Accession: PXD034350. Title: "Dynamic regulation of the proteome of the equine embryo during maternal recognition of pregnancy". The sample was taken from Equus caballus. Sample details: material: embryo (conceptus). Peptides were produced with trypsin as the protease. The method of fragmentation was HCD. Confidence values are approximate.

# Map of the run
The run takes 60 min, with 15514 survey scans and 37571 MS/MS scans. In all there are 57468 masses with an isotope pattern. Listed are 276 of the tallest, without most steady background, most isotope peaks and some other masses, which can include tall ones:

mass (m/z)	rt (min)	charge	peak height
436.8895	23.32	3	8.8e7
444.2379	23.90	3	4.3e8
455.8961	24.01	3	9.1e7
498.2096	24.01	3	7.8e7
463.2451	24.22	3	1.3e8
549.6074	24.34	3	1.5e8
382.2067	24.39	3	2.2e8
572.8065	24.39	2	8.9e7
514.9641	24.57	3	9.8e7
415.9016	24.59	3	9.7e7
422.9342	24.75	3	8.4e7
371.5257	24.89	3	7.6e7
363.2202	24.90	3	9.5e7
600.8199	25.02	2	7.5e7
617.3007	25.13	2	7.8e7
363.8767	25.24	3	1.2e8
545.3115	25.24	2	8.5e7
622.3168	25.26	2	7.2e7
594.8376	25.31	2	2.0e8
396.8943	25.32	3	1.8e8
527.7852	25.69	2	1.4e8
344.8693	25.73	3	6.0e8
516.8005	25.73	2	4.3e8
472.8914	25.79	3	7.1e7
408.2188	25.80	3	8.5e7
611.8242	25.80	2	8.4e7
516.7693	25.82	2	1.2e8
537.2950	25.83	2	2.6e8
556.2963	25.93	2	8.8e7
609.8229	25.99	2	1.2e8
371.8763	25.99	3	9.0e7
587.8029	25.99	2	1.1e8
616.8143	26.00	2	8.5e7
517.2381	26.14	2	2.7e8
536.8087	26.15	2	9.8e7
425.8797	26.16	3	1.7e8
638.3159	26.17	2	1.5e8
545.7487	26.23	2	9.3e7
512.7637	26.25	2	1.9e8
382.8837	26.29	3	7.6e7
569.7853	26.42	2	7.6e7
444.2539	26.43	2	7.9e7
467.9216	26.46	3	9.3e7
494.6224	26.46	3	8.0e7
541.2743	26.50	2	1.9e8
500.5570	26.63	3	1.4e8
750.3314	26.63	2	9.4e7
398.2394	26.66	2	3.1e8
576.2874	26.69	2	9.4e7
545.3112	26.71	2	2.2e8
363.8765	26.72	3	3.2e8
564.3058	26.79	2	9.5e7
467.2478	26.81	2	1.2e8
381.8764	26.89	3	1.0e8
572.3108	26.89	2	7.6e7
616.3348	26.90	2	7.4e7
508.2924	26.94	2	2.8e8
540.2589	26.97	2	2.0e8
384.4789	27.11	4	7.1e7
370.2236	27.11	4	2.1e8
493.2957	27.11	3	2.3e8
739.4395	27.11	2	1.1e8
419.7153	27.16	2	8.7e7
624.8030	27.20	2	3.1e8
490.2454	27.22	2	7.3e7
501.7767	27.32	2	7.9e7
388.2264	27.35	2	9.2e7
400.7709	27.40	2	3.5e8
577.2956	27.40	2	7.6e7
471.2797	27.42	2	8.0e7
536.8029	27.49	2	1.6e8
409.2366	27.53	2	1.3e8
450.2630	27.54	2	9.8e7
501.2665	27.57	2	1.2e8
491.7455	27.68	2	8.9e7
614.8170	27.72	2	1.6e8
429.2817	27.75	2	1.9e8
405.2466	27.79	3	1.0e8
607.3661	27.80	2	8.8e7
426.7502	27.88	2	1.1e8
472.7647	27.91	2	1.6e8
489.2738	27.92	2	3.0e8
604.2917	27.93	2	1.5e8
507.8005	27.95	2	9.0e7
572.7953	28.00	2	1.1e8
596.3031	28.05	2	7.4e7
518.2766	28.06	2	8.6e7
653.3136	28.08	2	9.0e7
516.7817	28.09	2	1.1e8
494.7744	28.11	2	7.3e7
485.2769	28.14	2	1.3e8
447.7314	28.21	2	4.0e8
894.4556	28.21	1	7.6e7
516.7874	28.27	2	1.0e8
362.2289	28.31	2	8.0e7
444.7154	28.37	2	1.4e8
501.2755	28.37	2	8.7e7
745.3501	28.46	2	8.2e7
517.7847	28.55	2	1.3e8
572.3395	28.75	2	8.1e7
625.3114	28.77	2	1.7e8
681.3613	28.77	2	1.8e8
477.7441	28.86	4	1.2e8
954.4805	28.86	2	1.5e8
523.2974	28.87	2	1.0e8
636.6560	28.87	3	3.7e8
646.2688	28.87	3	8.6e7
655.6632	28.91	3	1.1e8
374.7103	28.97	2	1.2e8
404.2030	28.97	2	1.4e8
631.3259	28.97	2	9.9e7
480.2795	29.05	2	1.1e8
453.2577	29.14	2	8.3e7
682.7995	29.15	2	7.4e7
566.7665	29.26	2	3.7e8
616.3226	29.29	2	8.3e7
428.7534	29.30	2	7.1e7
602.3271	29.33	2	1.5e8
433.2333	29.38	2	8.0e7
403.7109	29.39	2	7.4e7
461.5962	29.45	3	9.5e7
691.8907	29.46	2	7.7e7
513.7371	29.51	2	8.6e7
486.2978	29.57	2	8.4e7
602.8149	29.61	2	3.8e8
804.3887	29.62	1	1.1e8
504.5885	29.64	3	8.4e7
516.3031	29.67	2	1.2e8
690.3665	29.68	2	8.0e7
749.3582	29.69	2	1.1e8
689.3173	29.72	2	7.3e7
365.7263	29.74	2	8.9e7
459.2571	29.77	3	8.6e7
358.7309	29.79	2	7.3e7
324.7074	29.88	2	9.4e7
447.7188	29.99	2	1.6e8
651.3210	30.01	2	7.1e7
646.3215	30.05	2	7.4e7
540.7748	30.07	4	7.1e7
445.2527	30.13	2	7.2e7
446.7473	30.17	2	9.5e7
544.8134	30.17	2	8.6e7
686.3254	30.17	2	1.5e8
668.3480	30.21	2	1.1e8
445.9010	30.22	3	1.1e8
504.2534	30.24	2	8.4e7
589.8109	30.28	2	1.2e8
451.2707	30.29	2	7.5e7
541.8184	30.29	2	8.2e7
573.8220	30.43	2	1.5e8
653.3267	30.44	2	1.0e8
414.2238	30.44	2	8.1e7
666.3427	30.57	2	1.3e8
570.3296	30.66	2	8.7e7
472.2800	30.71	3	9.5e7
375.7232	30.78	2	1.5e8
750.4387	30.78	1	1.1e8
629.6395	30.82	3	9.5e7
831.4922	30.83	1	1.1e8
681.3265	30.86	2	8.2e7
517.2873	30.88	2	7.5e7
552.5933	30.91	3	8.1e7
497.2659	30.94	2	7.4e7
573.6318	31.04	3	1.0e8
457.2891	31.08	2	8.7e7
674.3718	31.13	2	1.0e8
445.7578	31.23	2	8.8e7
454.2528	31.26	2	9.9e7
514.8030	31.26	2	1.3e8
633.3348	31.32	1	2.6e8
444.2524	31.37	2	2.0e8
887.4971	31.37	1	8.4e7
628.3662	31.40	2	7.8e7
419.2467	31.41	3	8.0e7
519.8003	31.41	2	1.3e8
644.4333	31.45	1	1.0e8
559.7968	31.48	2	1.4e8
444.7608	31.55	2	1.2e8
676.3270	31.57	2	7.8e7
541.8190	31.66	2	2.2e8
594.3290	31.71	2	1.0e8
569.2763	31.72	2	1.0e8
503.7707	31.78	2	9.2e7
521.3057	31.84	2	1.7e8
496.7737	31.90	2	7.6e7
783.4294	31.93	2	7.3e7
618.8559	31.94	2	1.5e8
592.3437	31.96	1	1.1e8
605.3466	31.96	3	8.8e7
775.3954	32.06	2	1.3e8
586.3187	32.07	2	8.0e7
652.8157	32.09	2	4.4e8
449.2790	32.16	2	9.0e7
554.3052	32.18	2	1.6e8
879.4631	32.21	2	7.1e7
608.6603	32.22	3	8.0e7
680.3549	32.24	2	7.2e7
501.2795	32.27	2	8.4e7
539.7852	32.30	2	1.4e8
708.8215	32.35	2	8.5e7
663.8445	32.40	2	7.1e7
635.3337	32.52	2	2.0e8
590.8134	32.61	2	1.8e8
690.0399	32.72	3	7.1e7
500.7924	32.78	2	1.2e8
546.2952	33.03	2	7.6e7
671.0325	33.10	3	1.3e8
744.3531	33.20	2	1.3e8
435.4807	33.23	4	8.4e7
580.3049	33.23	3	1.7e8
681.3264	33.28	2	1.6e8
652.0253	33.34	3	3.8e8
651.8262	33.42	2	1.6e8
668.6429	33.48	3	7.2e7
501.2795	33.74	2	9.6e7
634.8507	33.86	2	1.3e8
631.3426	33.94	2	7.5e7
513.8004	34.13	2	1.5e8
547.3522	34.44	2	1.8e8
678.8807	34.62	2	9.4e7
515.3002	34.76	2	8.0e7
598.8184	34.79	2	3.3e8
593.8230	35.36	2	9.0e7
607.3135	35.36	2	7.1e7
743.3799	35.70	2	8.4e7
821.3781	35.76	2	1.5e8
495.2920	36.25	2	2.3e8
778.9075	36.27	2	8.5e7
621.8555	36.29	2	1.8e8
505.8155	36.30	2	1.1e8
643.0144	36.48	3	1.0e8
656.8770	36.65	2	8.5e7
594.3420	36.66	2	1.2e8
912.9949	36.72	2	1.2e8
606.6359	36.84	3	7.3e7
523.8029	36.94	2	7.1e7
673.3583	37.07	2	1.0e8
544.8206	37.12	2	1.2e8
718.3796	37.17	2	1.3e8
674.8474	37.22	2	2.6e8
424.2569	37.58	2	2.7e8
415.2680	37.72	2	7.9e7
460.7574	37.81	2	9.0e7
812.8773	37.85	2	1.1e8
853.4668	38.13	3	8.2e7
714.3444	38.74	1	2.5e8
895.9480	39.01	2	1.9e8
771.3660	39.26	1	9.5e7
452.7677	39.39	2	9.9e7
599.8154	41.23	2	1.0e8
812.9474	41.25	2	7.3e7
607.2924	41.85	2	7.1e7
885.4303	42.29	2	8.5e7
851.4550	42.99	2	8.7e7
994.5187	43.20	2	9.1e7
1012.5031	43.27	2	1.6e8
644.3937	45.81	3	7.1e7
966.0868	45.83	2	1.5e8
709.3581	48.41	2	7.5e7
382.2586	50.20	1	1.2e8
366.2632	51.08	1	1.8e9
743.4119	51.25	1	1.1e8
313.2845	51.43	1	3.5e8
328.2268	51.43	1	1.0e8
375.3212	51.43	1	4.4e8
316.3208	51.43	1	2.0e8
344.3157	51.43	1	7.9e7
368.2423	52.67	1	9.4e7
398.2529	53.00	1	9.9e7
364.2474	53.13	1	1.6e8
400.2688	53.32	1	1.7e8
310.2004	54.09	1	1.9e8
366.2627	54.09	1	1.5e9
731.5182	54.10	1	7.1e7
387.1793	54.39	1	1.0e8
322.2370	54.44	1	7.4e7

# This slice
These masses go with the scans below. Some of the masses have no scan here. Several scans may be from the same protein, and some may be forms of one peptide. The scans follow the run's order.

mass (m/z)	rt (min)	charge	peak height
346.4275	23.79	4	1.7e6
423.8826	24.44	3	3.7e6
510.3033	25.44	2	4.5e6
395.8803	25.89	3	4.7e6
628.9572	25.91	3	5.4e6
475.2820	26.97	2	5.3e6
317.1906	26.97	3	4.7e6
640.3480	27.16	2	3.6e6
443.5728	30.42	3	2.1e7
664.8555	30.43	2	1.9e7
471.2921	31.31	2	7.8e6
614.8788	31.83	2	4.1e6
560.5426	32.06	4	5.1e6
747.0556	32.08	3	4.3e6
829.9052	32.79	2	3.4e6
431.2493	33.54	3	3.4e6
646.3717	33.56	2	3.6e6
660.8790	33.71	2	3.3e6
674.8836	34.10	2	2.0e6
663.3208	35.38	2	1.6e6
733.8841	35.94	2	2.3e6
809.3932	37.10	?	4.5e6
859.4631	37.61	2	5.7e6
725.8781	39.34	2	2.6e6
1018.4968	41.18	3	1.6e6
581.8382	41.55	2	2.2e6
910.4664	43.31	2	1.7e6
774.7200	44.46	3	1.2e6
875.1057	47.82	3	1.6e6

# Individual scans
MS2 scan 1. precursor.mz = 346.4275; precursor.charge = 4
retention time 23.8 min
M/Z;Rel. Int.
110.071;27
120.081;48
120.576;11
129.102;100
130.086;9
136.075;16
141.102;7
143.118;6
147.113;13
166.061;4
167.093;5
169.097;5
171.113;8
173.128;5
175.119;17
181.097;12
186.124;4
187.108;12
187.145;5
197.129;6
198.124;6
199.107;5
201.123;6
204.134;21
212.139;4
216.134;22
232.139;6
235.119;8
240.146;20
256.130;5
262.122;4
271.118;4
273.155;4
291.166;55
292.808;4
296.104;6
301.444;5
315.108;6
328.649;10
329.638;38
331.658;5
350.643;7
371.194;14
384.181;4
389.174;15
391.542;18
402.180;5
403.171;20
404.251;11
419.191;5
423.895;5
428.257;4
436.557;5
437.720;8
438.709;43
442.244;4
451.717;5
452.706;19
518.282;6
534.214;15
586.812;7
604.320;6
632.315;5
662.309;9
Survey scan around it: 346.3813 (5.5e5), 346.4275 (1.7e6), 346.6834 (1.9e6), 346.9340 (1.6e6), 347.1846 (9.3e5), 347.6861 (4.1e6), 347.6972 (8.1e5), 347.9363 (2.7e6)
ID: KTSFGSLKDEDR
Conf.: 90%
Other contenders: n/a
Peak labels:
  120.081 immonium F
  175.119 y1
  212.139 b2-H2O
  331.658 y5++
  419.191 y3
  451.717 y8-NH3++
  534.214 y4
  662.309 y5

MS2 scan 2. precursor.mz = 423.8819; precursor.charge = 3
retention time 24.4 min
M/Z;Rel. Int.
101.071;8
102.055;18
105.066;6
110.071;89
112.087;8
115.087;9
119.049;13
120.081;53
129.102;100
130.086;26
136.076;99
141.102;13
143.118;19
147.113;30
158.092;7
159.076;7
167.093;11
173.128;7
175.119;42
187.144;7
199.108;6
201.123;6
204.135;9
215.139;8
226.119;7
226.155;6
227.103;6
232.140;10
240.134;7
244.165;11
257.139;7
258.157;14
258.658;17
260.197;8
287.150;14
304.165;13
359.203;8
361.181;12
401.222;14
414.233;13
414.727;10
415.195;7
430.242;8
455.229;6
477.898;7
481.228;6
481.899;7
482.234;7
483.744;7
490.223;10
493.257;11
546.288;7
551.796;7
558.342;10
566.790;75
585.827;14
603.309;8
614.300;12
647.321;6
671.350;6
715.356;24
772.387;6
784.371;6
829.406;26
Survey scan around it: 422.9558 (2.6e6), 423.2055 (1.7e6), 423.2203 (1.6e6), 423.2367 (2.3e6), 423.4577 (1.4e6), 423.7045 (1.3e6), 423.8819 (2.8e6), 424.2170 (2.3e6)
ID: HFRPELE(+57.02)ER
Conf.: 30%
Other contenders: HFRPE(+57.02)LEER (confidence 25%); HFRPELEE(+57.02)R (confidence 10%); another sequence or form (confidence 35%)
The fragments leave the site open.
Peak labels under the best match:
  102.055 immonium E
  110.071 immonium H
  112.087 immonium R-NH3
  120.081 immonium F
  158.092 y1-NH3
  175.119 y1
  257.139 a2
  304.165 y2
  483.744 b7++
  490.223 y3
  493.257 y7++
  566.790 y8++
  603.309 y4
  829.406 y6

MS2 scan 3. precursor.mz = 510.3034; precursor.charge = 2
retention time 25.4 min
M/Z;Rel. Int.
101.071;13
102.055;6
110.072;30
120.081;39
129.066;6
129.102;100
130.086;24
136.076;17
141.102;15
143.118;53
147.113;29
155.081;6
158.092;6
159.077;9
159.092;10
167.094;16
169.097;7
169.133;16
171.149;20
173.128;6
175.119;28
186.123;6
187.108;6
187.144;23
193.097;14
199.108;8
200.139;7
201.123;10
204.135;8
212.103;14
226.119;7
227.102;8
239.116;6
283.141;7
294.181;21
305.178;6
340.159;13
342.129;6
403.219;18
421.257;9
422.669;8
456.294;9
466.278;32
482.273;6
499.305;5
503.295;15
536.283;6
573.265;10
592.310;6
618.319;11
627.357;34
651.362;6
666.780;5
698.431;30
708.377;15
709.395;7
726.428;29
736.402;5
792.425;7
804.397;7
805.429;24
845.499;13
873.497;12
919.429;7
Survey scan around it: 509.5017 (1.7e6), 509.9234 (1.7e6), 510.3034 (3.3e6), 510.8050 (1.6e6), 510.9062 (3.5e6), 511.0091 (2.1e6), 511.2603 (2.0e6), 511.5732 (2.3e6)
ID: RLQTQVFK
Conf.: 65%
Other contenders: another sequence or form (confidence 35%)
Peak labels:
  101.071 immonium Q
  120.081 immonium F
  129.102 y1-H2O
  130.086 y1-NH3
  147.113 y1
  294.181 y2
  305.178 b5-H2O++
  482.273 b4-NH3
  499.305 b4
  503.295 y4-H2O
  627.357 b5
  698.431 a6
  709.395 b6-NH3
  726.428 b6
  845.499 y7-H2O
  873.497 b7

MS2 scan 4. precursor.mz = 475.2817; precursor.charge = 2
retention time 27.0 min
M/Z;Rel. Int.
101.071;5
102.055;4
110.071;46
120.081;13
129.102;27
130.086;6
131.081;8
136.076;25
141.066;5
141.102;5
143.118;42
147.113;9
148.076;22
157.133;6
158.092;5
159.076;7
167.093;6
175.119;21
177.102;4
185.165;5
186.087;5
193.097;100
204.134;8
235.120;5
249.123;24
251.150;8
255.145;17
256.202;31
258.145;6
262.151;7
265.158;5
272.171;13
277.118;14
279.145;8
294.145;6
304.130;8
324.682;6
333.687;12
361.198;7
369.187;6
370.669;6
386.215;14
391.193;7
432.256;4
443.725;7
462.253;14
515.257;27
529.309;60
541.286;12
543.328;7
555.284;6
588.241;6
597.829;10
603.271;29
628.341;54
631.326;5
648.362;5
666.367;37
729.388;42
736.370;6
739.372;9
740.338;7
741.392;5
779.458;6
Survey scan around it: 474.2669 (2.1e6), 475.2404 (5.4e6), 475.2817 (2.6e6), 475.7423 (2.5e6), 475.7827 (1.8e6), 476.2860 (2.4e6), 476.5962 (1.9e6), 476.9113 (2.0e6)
ID: (+57.02)-LIHPLSGR
Conf.: 85%
Other contenders: another sequence or form (confidence 15%)
Peak labels:
  110.071 immonium H
  143.118 a1
  158.092 y1-NH3
  175.119 y1
  256.202 a2
  258.145 internal-LSG
  265.158 y5++
  324.682 y6-H2O++
  333.687 y6++
  432.256 y4
  529.309 y5
  648.362 y6-H2O
  666.367 y6
  779.458 y7

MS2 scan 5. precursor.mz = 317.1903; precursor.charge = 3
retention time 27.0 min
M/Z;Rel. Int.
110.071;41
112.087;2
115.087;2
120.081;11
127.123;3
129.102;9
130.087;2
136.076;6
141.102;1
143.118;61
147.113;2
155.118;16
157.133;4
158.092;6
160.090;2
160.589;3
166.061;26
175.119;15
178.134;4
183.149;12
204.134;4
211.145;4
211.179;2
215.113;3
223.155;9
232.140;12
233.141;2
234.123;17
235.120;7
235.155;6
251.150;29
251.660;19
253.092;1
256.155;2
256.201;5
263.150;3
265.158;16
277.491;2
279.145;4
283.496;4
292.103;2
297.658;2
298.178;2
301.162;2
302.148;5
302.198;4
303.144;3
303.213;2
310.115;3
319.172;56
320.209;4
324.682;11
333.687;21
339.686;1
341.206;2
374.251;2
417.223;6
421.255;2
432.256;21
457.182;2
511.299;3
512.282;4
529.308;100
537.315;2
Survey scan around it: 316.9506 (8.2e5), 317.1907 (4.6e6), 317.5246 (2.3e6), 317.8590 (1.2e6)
The same neutral mass as scan 4, at another charge and at about the same time. Recurring here: scan 4's y1, y4, y5, y5++ and y6++.
ID: (+57.02)-LIHPLSGR
Conf.: 70%
Other contenders: another sequence or form (confidence 30%)
Peak labels:
  110.071 immonium H
  112.087 immonium R-NH3
  143.118 a1
  158.092 y1-NH3
  160.090 y3++
  175.119 y1
  183.149 internal-PL-CO
  211.145 internal-PL
  215.113 y2-NH3
  223.155 internal-IH-CO
  232.140 y2
  235.120 internal-HP
  251.150 internal-IH
  256.155 y5-H2O++
  256.201 a2
  265.158 y5++
  298.178 internal-PLS
  301.162 y3-H2O
  302.148 y3-NH3
  319.172 y3
  324.682 y6-H2O++
  333.687 y6++
  421.255 b3
  432.256 y4
  511.299 y5-H2O
  512.282 y5-NH3
  529.308 y5

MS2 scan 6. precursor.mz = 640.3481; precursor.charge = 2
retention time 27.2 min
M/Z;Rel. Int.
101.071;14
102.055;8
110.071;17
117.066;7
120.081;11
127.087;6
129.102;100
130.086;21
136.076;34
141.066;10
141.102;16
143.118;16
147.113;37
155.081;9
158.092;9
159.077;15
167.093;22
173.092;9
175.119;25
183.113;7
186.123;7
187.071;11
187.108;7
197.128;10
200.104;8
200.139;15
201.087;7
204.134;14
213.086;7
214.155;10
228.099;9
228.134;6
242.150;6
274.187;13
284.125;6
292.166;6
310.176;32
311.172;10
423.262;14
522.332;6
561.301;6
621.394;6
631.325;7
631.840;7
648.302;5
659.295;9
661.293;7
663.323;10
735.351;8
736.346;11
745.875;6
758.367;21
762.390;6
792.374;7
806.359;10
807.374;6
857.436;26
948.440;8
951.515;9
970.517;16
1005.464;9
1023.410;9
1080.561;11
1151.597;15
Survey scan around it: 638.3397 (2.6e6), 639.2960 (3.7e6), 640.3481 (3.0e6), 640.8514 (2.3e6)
ID: KAEGASDVVLYK
Conf.: 99%
Other contenders: n/a
Peak labels:
  102.055 immonium E
  129.102 y1-H2O
  130.086 y1-NH3
  136.076 immonium Y
  147.113 y1
  183.113 b2-NH3
  200.139 b2
  292.166 y2-H2O
  310.176 y2
  311.172 b3-H2O
  423.262 y3
  522.332 y4
  621.394 y5
  631.840 p-NH3++
  659.295 b7
  758.367 b8
  857.436 b9
  951.515 y9
  970.517 b10
  1080.561 y10
  1151.597 y11

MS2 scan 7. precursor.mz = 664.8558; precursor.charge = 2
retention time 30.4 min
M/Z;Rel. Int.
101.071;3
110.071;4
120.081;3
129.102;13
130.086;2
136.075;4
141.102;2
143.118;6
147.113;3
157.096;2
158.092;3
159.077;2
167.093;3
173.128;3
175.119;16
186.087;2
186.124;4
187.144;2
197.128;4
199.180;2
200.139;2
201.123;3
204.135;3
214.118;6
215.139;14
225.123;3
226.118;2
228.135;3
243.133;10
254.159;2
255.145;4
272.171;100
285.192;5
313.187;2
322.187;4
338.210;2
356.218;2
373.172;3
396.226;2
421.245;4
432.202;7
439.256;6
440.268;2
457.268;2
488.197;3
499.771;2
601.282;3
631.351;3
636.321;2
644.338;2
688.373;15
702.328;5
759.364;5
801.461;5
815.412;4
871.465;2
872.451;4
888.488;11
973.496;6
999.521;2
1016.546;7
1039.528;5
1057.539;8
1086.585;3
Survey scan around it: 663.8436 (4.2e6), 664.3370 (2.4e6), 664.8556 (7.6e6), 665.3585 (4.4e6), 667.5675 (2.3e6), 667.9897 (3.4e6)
ID: ELLTLDEKDPR
Conf.: 99%
Other contenders: n/a
Peak labels:
  158.092 y1-NH3
  175.119 y1
  215.139 a2
  225.123 b2-H2O
  243.133 b2
  255.145 y2-NH3
  272.171 y2
  338.210 b3-H2O
  356.218 b3
  373.172 internal-DEK
  439.256 b4-H2O
  457.268 b4
  488.197 internal-DEKD
  644.338 y5
  759.364 y6
  872.451 y7
  973.496 y8
  1039.528 b9-H2O
  1057.539 b9
  1086.585 y9

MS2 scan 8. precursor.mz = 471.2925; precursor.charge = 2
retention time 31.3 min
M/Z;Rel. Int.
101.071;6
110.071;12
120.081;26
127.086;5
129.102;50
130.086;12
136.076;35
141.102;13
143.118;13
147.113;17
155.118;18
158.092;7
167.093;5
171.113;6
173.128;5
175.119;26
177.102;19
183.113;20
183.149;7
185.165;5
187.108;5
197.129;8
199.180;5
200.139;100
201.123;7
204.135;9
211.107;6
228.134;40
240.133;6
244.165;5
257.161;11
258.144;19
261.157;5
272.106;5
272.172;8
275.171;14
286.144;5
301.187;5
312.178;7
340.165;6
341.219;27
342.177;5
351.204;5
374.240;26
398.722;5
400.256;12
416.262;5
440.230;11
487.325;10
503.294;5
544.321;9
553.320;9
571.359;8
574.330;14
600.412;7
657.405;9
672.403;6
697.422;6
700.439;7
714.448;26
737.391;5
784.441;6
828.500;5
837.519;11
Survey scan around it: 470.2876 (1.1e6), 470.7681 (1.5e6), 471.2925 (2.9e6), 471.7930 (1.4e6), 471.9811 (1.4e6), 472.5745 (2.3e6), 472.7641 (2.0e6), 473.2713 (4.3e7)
ID: NINLIVQK
Conf.: 90%
Other contenders: n/a
Peak labels:
  101.071 immonium Q
  129.102 y1-H2O
  130.086 y1-NH3
  147.113 y1
  200.139 a2
  211.107 b2-NH3
  228.134 b2
  244.165 y4++
  257.161 y2-H2O
  258.144 y2-NH3
  275.171 y2
  341.219 internal-INL
  342.177 b3
  374.240 y3
  487.325 y4
  600.412 y5
  697.422 y6-NH3
  714.448 y6

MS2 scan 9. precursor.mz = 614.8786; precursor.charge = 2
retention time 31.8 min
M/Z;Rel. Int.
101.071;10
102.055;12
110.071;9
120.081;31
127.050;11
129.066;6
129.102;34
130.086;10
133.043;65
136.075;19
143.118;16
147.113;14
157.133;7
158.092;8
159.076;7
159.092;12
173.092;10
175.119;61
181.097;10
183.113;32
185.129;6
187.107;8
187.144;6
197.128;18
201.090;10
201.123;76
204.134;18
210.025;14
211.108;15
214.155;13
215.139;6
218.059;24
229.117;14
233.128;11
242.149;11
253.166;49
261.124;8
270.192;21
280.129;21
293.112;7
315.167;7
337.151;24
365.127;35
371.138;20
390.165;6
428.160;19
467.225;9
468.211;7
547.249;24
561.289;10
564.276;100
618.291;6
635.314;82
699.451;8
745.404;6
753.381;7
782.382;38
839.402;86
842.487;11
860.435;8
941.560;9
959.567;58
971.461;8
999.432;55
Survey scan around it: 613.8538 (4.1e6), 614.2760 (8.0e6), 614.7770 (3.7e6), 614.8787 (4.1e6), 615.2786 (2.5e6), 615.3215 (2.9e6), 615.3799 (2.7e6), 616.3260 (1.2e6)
ID: IRPYAVAAVLR
Conf.: 75%
Other contenders: another sequence or form (confidence 25%)
Peak labels:
  136.075 immonium Y
  158.092 y1-NH3
  175.119 y1
  253.166 b2-NH3
  270.192 b2
  699.451 y7
  842.487 b8
  941.560 b9
  959.567 y9
Likely interfering peptide: EVC(+57.02)GFAPYER [z=2] - b2 229.117, y3 467.225, y4 564.276, y5 635.314, y6 782.382, y7 839.402, y8 999.432

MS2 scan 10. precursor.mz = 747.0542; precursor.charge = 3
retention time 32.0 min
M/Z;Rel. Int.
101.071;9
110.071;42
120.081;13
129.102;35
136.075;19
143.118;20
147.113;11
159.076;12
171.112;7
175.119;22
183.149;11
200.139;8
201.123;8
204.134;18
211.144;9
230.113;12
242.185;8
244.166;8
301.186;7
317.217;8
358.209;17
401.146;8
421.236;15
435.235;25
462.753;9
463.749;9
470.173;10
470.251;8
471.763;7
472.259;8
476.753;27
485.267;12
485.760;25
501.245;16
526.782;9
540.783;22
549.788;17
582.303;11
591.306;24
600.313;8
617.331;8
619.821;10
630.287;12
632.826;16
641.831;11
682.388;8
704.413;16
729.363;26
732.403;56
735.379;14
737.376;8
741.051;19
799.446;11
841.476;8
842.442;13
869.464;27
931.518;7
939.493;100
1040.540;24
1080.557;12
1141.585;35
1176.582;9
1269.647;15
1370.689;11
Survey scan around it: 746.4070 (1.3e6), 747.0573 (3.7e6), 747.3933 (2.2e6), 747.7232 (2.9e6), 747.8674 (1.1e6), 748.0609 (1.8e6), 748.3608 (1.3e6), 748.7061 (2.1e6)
ID: VRLEAYHTQTTPLVEYYR
Conf.: 99%
Other contenders: n/a
Peak labels:
  101.071 immonium Q
  110.071 immonium H
  120.081 b2-NH3++
  136.075 immonium Y
  175.119 y1
  183.149 internal-PL-CO
  211.144 internal-PL
  230.113 internal-TQ
  435.235 b7++
  470.251 y7++
  476.753 b8-H2O++
  485.760 b8++
  501.245 y3
  540.783 b9-H2O++
  549.788 b9++
  591.306 b10-H2O++
  600.313 b10++
  630.287 y4
  641.831 b11-H2O++
  704.413 a6
  729.363 y5
  732.403 b6
  741.051 p-H2O+++
  842.442 y6
  869.464 b7
  939.493 y7
  1040.540 y8
  1080.557 b9-H2O
  1141.585 y9
  1269.647 y10
  1370.689 y11

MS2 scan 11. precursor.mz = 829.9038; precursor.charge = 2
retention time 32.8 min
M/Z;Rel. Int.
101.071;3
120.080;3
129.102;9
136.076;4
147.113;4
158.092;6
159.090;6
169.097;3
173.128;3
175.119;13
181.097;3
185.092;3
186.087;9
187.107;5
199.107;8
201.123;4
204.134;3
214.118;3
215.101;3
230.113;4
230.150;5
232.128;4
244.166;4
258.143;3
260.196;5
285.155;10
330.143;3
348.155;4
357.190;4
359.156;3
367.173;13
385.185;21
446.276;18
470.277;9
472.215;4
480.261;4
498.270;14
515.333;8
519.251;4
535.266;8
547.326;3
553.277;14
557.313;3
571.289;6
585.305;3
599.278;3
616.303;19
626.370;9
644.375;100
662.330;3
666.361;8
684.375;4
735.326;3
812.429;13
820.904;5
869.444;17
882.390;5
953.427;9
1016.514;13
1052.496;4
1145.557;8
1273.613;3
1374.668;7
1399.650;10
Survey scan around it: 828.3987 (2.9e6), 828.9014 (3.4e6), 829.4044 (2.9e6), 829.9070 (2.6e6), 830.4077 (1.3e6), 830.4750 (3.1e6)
ID: NAVTQEFGPVPD(+57.02)TAR
Conf.: 40%
Other contenders: another sequence or form (confidence 60%)
Peak labels:
  101.071 immonium Q
  120.080 immonium F
  158.092 a2
  175.119 y1
  186.087 b2
  285.155 b3
  359.156 internal-TQE
  519.251 y4
  599.278 y5-NH3
  616.303 y5
  812.429 y7
  820.904 p-H2O++
  869.444 y8
  1016.514 y9
  1145.557 y10
  1273.613 y11
  1374.668 y12

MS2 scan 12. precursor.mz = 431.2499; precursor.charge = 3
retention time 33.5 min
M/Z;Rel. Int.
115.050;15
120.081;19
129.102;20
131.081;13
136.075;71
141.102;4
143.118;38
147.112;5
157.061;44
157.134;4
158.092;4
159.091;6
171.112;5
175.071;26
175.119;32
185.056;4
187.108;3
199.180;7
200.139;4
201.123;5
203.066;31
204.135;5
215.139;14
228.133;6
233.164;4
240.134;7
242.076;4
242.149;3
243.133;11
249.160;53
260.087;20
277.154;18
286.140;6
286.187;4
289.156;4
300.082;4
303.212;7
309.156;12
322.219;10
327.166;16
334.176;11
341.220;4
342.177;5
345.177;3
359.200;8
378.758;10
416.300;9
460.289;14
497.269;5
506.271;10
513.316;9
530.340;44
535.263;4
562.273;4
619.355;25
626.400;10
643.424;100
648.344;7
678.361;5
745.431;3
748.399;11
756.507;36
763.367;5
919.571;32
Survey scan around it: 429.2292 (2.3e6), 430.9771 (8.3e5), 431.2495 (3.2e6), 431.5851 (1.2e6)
ID: SDGIYIINLKR
Conf.: 99%
Other contenders: n/a
Peak labels:
  136.075 immonium Y
  143.118 internal-GI-CO
  158.092 y1-NH3
  171.112 internal-GI
  175.071 a2
  175.119 y1
  185.056 b2-H2O
  200.139 y3-NH3++
  203.066 b2
  228.133 internal-IN
  242.076 b3-H2O
  249.160 internal-IY-CO
  260.087 b3
  277.154 internal-IY
  286.140 internal-DGI
  286.187 y2-NH3
  303.212 y2
  322.219 y5++
  334.176 internal-GIY
  341.220 internal-IIN
  378.758 y6++
  416.300 y3
  460.289 y7++
  513.316 y4-NH3
  530.340 y4
  626.400 y5-NH3
  643.424 y5
  756.507 y6
  919.571 y7

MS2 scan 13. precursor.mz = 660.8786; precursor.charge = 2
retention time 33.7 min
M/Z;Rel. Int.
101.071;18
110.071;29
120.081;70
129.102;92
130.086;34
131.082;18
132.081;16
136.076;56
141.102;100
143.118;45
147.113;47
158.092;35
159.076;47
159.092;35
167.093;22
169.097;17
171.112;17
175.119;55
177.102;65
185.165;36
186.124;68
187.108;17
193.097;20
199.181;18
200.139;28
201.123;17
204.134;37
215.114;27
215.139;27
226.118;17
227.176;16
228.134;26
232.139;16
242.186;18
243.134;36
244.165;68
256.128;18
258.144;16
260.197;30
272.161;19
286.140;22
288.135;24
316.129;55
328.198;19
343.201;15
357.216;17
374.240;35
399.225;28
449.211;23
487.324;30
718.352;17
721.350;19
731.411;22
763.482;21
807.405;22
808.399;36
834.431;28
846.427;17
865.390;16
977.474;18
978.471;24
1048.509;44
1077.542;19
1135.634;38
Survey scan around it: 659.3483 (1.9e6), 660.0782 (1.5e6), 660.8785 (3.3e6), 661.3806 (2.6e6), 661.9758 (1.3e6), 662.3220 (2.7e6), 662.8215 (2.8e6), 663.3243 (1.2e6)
ID: K(+57.02)SDGIYIINLK
Conf.: 50%
Other contenders: (+57.02)-KSDGIYIINLK (confidence 40%)
The fragments leave the site open.
Peak labels under the best match:
  129.102 y1-H2O
  130.086 y1-NH3
  136.076 immonium Y
  147.113 y1
  242.186 y2-H2O
  256.128 b2-NH3
  260.197 y2
  357.216 y3-NH3
  374.240 y3
  487.324 y4
  721.350 b6
  834.431 b7
  1135.634 y10

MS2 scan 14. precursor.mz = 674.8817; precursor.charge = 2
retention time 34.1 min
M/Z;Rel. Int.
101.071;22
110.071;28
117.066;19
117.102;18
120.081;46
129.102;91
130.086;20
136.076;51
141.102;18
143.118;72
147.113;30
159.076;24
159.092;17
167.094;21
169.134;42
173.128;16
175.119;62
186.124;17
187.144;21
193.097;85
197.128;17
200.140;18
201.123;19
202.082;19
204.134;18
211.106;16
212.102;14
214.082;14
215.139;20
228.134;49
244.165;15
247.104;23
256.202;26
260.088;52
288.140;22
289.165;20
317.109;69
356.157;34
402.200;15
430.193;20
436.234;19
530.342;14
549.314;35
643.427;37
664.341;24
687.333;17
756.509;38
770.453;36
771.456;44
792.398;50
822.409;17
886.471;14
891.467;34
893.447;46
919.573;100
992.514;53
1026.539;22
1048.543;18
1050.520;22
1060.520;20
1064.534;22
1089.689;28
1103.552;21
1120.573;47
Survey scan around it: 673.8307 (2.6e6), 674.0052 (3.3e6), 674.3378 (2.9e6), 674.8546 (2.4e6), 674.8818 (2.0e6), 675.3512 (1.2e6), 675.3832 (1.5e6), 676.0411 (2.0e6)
ID: SD(+57.02)GIYIINLKR
Conf.: 45%
Other contenders: (+57.02)-SDGIYIINLKR (confidence 30%); another sequence or form (confidence 25%)
The fragments leave the site open.
Peak labels under the best match:
  136.076 immonium Y
  175.119 y1
  260.088 b2
  317.109 b3
  402.200 a4
  430.193 b4
  530.342 y4
  643.427 y5
  756.509 y6
  919.573 y7

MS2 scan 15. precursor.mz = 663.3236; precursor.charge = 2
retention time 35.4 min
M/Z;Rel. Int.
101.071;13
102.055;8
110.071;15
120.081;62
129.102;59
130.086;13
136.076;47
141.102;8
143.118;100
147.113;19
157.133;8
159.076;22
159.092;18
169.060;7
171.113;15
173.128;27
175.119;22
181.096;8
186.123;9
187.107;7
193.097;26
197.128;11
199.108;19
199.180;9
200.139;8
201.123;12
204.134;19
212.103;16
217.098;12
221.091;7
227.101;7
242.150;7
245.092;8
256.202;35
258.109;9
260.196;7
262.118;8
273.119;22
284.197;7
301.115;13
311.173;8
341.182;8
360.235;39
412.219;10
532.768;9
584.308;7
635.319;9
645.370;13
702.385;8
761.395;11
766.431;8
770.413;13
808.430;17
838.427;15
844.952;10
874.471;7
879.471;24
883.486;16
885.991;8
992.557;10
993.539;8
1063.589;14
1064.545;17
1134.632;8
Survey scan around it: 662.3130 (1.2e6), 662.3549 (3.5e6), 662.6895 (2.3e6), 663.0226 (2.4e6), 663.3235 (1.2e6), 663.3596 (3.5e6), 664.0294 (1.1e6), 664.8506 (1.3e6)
ID: FNPETD(+57.02)FLTGK
Conf.: 35%
Other contenders: another sequence or form (confidence 65%)
Peak labels:
  102.055 immonium E
  120.081 immonium F
  129.102 y1-H2O
  130.086 y1-NH3
  147.113 y1
  186.123 y2-H2O
  187.107 y2-NH3
  204.134 y2
  245.092 b2-NH3
  262.118 b2
  532.768 y9++
  838.427 y7
  1064.545 y9

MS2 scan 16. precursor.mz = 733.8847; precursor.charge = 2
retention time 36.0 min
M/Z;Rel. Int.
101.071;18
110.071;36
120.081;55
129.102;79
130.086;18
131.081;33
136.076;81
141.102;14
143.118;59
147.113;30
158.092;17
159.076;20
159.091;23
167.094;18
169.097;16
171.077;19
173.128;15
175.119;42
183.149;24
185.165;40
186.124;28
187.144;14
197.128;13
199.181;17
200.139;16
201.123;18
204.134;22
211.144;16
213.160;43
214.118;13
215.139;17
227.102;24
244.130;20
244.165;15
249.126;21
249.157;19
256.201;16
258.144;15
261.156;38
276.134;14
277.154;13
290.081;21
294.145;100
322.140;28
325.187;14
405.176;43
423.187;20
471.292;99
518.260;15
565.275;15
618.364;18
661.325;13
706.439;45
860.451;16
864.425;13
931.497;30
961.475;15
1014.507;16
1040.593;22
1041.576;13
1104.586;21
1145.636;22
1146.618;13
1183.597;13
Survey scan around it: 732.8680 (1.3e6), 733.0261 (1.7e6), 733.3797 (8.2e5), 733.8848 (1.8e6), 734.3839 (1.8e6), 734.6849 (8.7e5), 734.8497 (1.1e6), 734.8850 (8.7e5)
ID: (+57.02)-TYTIANQFPLNK
Conf.: 85%
Other contenders: another sequence or form (confidence 15%)
Peak labels:
  101.071 immonium Q
  120.081 immonium F
  129.102 y1-H2O
  130.086 y1-NH3
  131.081 a1
  136.076 immonium Y
  147.113 y1
  159.076 b1
  183.149 internal-PL-CO
  187.144 internal-TI-CO
  197.128 internal-TI-H2O
  211.144 internal-PL
  215.139 internal-TI
  244.130 y2-NH3
  261.156 y2
  276.134 internal-QF
  294.145 a2
  322.140 b2
  325.187 internal-PLN
  405.176 b3-H2O
  423.187 b3
  471.292 y4
  518.260 b4-H2O
  618.364 y5
  931.497 y8
  1145.636 y10

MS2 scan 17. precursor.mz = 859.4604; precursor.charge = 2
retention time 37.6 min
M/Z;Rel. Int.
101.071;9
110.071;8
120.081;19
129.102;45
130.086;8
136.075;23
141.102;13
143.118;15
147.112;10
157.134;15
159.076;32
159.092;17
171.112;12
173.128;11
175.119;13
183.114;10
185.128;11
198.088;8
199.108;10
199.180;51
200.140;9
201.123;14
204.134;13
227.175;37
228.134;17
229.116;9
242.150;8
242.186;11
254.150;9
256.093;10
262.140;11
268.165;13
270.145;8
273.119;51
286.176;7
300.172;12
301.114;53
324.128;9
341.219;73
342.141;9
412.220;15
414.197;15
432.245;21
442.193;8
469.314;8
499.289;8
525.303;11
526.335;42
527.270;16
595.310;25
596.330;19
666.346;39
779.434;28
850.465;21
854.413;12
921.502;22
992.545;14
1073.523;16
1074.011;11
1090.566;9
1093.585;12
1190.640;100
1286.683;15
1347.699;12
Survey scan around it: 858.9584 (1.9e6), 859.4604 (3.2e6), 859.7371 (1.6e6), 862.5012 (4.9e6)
ID: no reliable match

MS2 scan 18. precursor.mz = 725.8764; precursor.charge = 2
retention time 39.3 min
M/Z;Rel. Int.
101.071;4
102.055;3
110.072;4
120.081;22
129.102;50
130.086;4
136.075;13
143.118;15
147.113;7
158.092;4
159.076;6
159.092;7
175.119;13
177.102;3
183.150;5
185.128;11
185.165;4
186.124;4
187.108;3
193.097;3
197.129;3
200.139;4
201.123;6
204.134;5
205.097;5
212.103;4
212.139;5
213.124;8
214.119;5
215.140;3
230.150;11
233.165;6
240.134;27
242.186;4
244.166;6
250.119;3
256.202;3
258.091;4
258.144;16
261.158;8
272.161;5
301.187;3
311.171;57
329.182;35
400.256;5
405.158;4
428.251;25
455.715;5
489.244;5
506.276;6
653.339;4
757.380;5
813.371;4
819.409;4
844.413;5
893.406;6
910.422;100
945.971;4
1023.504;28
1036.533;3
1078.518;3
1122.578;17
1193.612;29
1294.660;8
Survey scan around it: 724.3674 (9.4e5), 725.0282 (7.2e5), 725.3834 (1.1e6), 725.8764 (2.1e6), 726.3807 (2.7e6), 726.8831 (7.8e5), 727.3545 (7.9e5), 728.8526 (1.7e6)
ID: (+57.02)-VTAVIPC(+57.02)FPYAR
Conf.: 85%
Other contenders: another sequence or form (confidence 15%)
Peak labels:
  120.081 immonium F
  129.102 a1
  136.075 immonium Y
  158.092 y1-NH3
  175.119 y1
  230.150 a2
  240.134 b2-H2O
  258.091 internal-PC(+57.02)
  258.144 b2
  272.161 internal-TAV
  301.187 a3
  311.171 b3-H2O
  329.182 b3
  400.256 a4
  405.158 internal-PC(+57.02)F
  428.251 b4
  455.715 y7++
  489.244 y4-NH3
  506.276 y4
  653.339 y5
  813.371 y6
  910.422 y7
  1023.504 y8
  1122.578 y9
  1193.612 y10
  1294.660 y11

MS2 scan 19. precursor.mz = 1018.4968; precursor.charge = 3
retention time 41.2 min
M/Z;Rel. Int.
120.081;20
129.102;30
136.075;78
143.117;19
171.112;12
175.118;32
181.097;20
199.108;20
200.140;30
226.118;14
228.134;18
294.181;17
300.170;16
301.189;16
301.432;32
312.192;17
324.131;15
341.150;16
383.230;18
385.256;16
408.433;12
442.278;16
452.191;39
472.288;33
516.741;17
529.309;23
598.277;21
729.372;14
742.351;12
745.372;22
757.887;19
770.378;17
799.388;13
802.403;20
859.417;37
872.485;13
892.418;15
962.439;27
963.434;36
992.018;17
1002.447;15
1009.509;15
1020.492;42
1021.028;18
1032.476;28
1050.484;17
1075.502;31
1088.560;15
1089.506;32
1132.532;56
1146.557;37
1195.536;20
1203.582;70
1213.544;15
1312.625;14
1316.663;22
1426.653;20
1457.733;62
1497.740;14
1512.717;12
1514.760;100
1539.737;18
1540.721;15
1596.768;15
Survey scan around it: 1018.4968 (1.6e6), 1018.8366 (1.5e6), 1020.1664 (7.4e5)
ID: ADHQPLTEASYVNLPTIALC(+57.02)NTD(+57.02)SPLR
Conf.: 30%
Other contenders: another sequence or form (confidence 70%)
Peak labels:
  136.075 immonium Y
  171.112 internal-PT-CO
  175.118 y1
  181.097 internal-PT-H2O
  199.108 internal-PT
  226.118 internal-QP
  228.134 y4-NH3++
  294.181 internal-PLT-H2O
  312.192 internal-PLT
  324.131 b3
  383.230 internal-PTIA
  385.256 y3
  452.191 b4
  472.288 y4
  516.741 b10-H2O++
  598.277 b11-H2O++
  745.372 y6
  757.887 y13++
  770.378 b14++
  859.417 y7
  892.418 b8
  1002.447 y8-NH3
  1009.509 b19-NH3++
  1032.476 b10-H2O
  1050.484 b10
  1132.532 y9
  1146.557 b21-NH3++
  1195.536 b11-H2O
  1203.582 y10
  1213.544 b11
  1312.625 b12
  1316.663 y11
  1426.653 b13
  1497.740 y13-NH3
  1514.760 y13
  1539.737 b14

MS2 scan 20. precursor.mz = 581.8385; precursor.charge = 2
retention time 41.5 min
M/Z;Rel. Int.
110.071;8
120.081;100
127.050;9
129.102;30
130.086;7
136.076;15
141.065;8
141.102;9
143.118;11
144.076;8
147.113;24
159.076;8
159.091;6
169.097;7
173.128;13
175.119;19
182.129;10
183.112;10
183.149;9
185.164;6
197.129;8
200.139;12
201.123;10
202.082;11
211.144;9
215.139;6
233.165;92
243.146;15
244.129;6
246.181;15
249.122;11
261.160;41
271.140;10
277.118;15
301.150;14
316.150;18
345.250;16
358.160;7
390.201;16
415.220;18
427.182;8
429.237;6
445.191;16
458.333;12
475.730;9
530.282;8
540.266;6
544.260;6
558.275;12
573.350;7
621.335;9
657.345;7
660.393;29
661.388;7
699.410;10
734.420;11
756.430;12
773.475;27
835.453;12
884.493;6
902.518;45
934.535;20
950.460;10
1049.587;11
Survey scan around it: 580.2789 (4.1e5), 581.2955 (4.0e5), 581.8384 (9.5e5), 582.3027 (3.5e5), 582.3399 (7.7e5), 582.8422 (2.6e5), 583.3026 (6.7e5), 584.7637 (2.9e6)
ID: LFEISDIVVK
Conf.: 99%
Other contenders: n/a
Peak labels:
  120.081 immonium F
  129.102 y1-H2O
  130.086 y1-NH3
  147.113 y1
  173.128 internal-IS-CO
  183.112 internal-IS-H2O
  201.123 internal-IS
  233.165 a2
  243.146 b2-H2O
  246.181 y2
  249.122 internal-FE-CO
  261.160 b2
  277.118 internal-FE
  316.150 internal-ISD
  345.250 y3
  390.201 b3
  415.220 internal-SDIV
  429.237 internal-ISDI
  445.191 internal-EISD
  458.333 y4
  660.393 y6
  773.475 y7
  902.518 y8
  1049.587 y9

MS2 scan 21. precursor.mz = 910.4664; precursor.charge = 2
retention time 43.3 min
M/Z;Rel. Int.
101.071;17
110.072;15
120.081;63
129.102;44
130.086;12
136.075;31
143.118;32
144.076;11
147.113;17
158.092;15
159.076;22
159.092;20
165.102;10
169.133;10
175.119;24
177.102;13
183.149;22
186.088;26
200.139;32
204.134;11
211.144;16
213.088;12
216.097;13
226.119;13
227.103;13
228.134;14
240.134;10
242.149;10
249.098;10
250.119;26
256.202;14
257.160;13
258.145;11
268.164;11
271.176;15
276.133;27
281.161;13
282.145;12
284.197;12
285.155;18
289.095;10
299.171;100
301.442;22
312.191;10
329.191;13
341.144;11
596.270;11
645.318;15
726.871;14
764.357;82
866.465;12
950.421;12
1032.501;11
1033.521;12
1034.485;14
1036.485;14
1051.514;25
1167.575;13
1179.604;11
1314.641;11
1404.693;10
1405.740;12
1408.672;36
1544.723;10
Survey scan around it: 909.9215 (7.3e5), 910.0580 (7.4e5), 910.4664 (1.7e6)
ID: QGLLPLTFADPAD(+57.02)YNK
Conf.: 40%
Other contenders: another sequence or form (confidence 60%)
Peak labels:
  101.071 a1
  120.081 immonium F
  129.102 y1-H2O
  130.086 y1-NH3
  136.075 immonium Y
  147.113 y1
  158.092 a2
  186.088 b2
  271.176 a3
  281.161 b3-H2O
  282.145 b3-NH3
  284.197 internal-GLL
  299.171 b3
  312.191 internal-PLT
  341.144 internal-PAD(+57.02)
  596.270 y4
  764.357 y6
  950.421 y8
  1408.672 y12

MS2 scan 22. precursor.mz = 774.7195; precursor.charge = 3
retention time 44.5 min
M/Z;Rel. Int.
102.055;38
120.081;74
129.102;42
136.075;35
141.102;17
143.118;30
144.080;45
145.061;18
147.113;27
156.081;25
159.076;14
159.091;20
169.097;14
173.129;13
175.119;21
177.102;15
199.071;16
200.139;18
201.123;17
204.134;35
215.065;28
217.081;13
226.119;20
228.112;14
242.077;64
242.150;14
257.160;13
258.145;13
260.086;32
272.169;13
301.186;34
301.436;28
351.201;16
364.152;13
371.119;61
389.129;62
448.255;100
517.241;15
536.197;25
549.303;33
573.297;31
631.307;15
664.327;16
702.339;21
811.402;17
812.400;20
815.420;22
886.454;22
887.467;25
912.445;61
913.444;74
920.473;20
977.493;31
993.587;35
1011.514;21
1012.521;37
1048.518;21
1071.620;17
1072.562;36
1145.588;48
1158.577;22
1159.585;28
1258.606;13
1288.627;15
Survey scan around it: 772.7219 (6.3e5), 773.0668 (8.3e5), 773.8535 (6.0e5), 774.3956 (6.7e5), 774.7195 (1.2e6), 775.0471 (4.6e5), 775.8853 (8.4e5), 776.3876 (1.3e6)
ID: GFLNSSELSELPAGPETEGFLK
Conf.: 90%
Other contenders: n/a
Peak labels:
  102.055 immonium E
  120.081 immonium F
  129.102 y1-H2O
  147.113 y1
  177.102 a2
  204.134 y3++
  573.297 y11++
  920.473 y8
  977.493 y9
  1048.518 y10
  1145.588 y11

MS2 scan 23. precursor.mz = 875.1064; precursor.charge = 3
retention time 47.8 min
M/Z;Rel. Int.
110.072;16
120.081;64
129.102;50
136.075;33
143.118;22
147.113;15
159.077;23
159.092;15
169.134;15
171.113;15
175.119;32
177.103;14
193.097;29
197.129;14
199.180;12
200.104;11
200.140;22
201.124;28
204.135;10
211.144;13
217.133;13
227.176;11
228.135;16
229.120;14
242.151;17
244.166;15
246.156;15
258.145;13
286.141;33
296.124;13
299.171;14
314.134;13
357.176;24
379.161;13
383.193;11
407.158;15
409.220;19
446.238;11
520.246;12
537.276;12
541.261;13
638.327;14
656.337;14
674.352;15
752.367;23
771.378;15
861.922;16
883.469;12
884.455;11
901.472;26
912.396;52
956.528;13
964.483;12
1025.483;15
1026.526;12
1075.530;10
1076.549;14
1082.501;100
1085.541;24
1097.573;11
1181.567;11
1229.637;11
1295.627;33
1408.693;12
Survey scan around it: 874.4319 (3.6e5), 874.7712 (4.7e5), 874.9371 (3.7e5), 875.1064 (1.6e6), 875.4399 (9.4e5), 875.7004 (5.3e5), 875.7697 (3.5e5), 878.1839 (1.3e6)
ID: DLGAFGLQVPSELGGVGLC(+57.02)NTQYAR selected as M+1
Conf.: 99%
Other contenders: n/a
Peak labels:
  120.081 immonium F
  136.075 immonium Y
  143.118 internal-LG-CO
  169.134 internal-VP-CO
  171.113 internal-LG
  175.119 y1
  197.129 internal-VP
  200.140 internal-QV-CO
  201.124 a2
  228.135 internal-QV
  229.120 b2
  242.151 internal-LQ
  246.156 y2
  258.145 a3
  286.141 b3
  296.124 internal-PSE-H2O
  299.171 internal-GLQ
  314.134 internal-PSE
  357.176 b4
  409.220 y3
  446.238 internal-FGLQ
  520.246 y4-NH3
  537.276 y4
  541.261 internal-PSELGG
  638.327 y5
  656.337 b7-H2O
  674.352 b7
  752.367 y6
  883.469 b9-H2O
  884.455 b9-NH3
  901.472 b9
  912.396 y7
  1025.483 y8
  1082.501 y9
  1181.567 y10
  1295.627 y12
  1408.693 y13

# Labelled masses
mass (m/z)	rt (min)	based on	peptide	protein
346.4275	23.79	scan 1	KTSFGSLKDEDR	NDUFV1
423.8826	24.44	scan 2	HFRPELE(+57.02)ER (only a guess)	NDUFV1, if the peptide is right
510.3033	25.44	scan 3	RLQTQVFK (uncertain)	RPS9, if the peptide is right
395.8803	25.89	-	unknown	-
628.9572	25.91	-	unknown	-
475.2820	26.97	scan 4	(+57.02)-LIHPLSGR	AK2
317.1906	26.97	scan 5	(+57.02)-LIHPLSGR (uncertain)	AK2, if the peptide is right
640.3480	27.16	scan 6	KAEGASDVVLYK	FARSB
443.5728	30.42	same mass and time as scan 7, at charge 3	ELLTLDEKDPR	RPS9
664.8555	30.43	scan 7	ELLTLDEKDPR	RPS9
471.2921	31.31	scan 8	NINLIVQK	-
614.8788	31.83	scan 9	IRPYAVAAVLR (uncertain)	FARSB, if the peptide is right
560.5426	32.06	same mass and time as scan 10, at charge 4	VRLEAYHTQTTPLVEYYR	AK2
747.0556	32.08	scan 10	VRLEAYHTQTTPLVEYYR	AK2
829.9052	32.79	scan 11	NAVTQEFGPVPD(+57.02)TAR (only a guess)	ACO2, if the peptide is right
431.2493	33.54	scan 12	SDGIYIINLKR	RPSA
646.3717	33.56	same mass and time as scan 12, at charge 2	SDGIYIINLKR	RPSA
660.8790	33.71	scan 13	K(+57.02)SDGIYIINLK (site uncertain)	RPSA
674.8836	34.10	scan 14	SD(+57.02)GIYIINLKR (only a guess)	RPSA, if the peptide is right
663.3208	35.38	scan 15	FNPETD(+57.02)FLTGK (only a guess)	ACO2, if the peptide is right
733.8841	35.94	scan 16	(+57.02)-TYTIANQFPLNK	FARSB
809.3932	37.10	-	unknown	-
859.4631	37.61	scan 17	unknown	-
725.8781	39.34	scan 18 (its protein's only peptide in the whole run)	(+57.02)-VTAVIPC(+57.02)FPYAR	PRPS2 (rests on one peptide)
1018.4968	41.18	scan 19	ADHQPLTEASYVNLPTIALC(+57.02)NTD(+57.02)SPLR (only a guess)	RPSA, if the peptide is right
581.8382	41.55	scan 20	LFEISDIVVK	FARSB
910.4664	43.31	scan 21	QGLLPLTFADPAD(+57.02)YNK (only a guess)	ACO2, if the peptide is right
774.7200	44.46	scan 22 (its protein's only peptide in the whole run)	GFLNSSELSELPAGPETEGFLK	TSFM (rests on one peptide)
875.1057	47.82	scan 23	DLGAFGLQVPSELGGVGLC(+57.02)NTQYAR selected as M+1	ACADVL

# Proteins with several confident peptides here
- Scans 4 and 10: 2 peptides of Adenylate kinase 2, mitochondrial (AK2, F6XJN4). These scans cover residues 145-152 and 187-204 of its 273 residues. Scan 5 may belong here too.
- Scans 6, 16 and 20: 3 peptides of Phenylalanine--tRNA ligase beta subunit (FARSB, F6URU4). These scans cover residues 74-85, 405-416 and 495-504 of its 610 residues. Scan 9 may belong here too.
- Scans 12 and 13: 2 peptides of Small ribosomal subunit protein uS2 (RPSA, B8K1X7). These scans cover residues 42-53 of its 295 residues. Scans 14 and 19 may belong here too.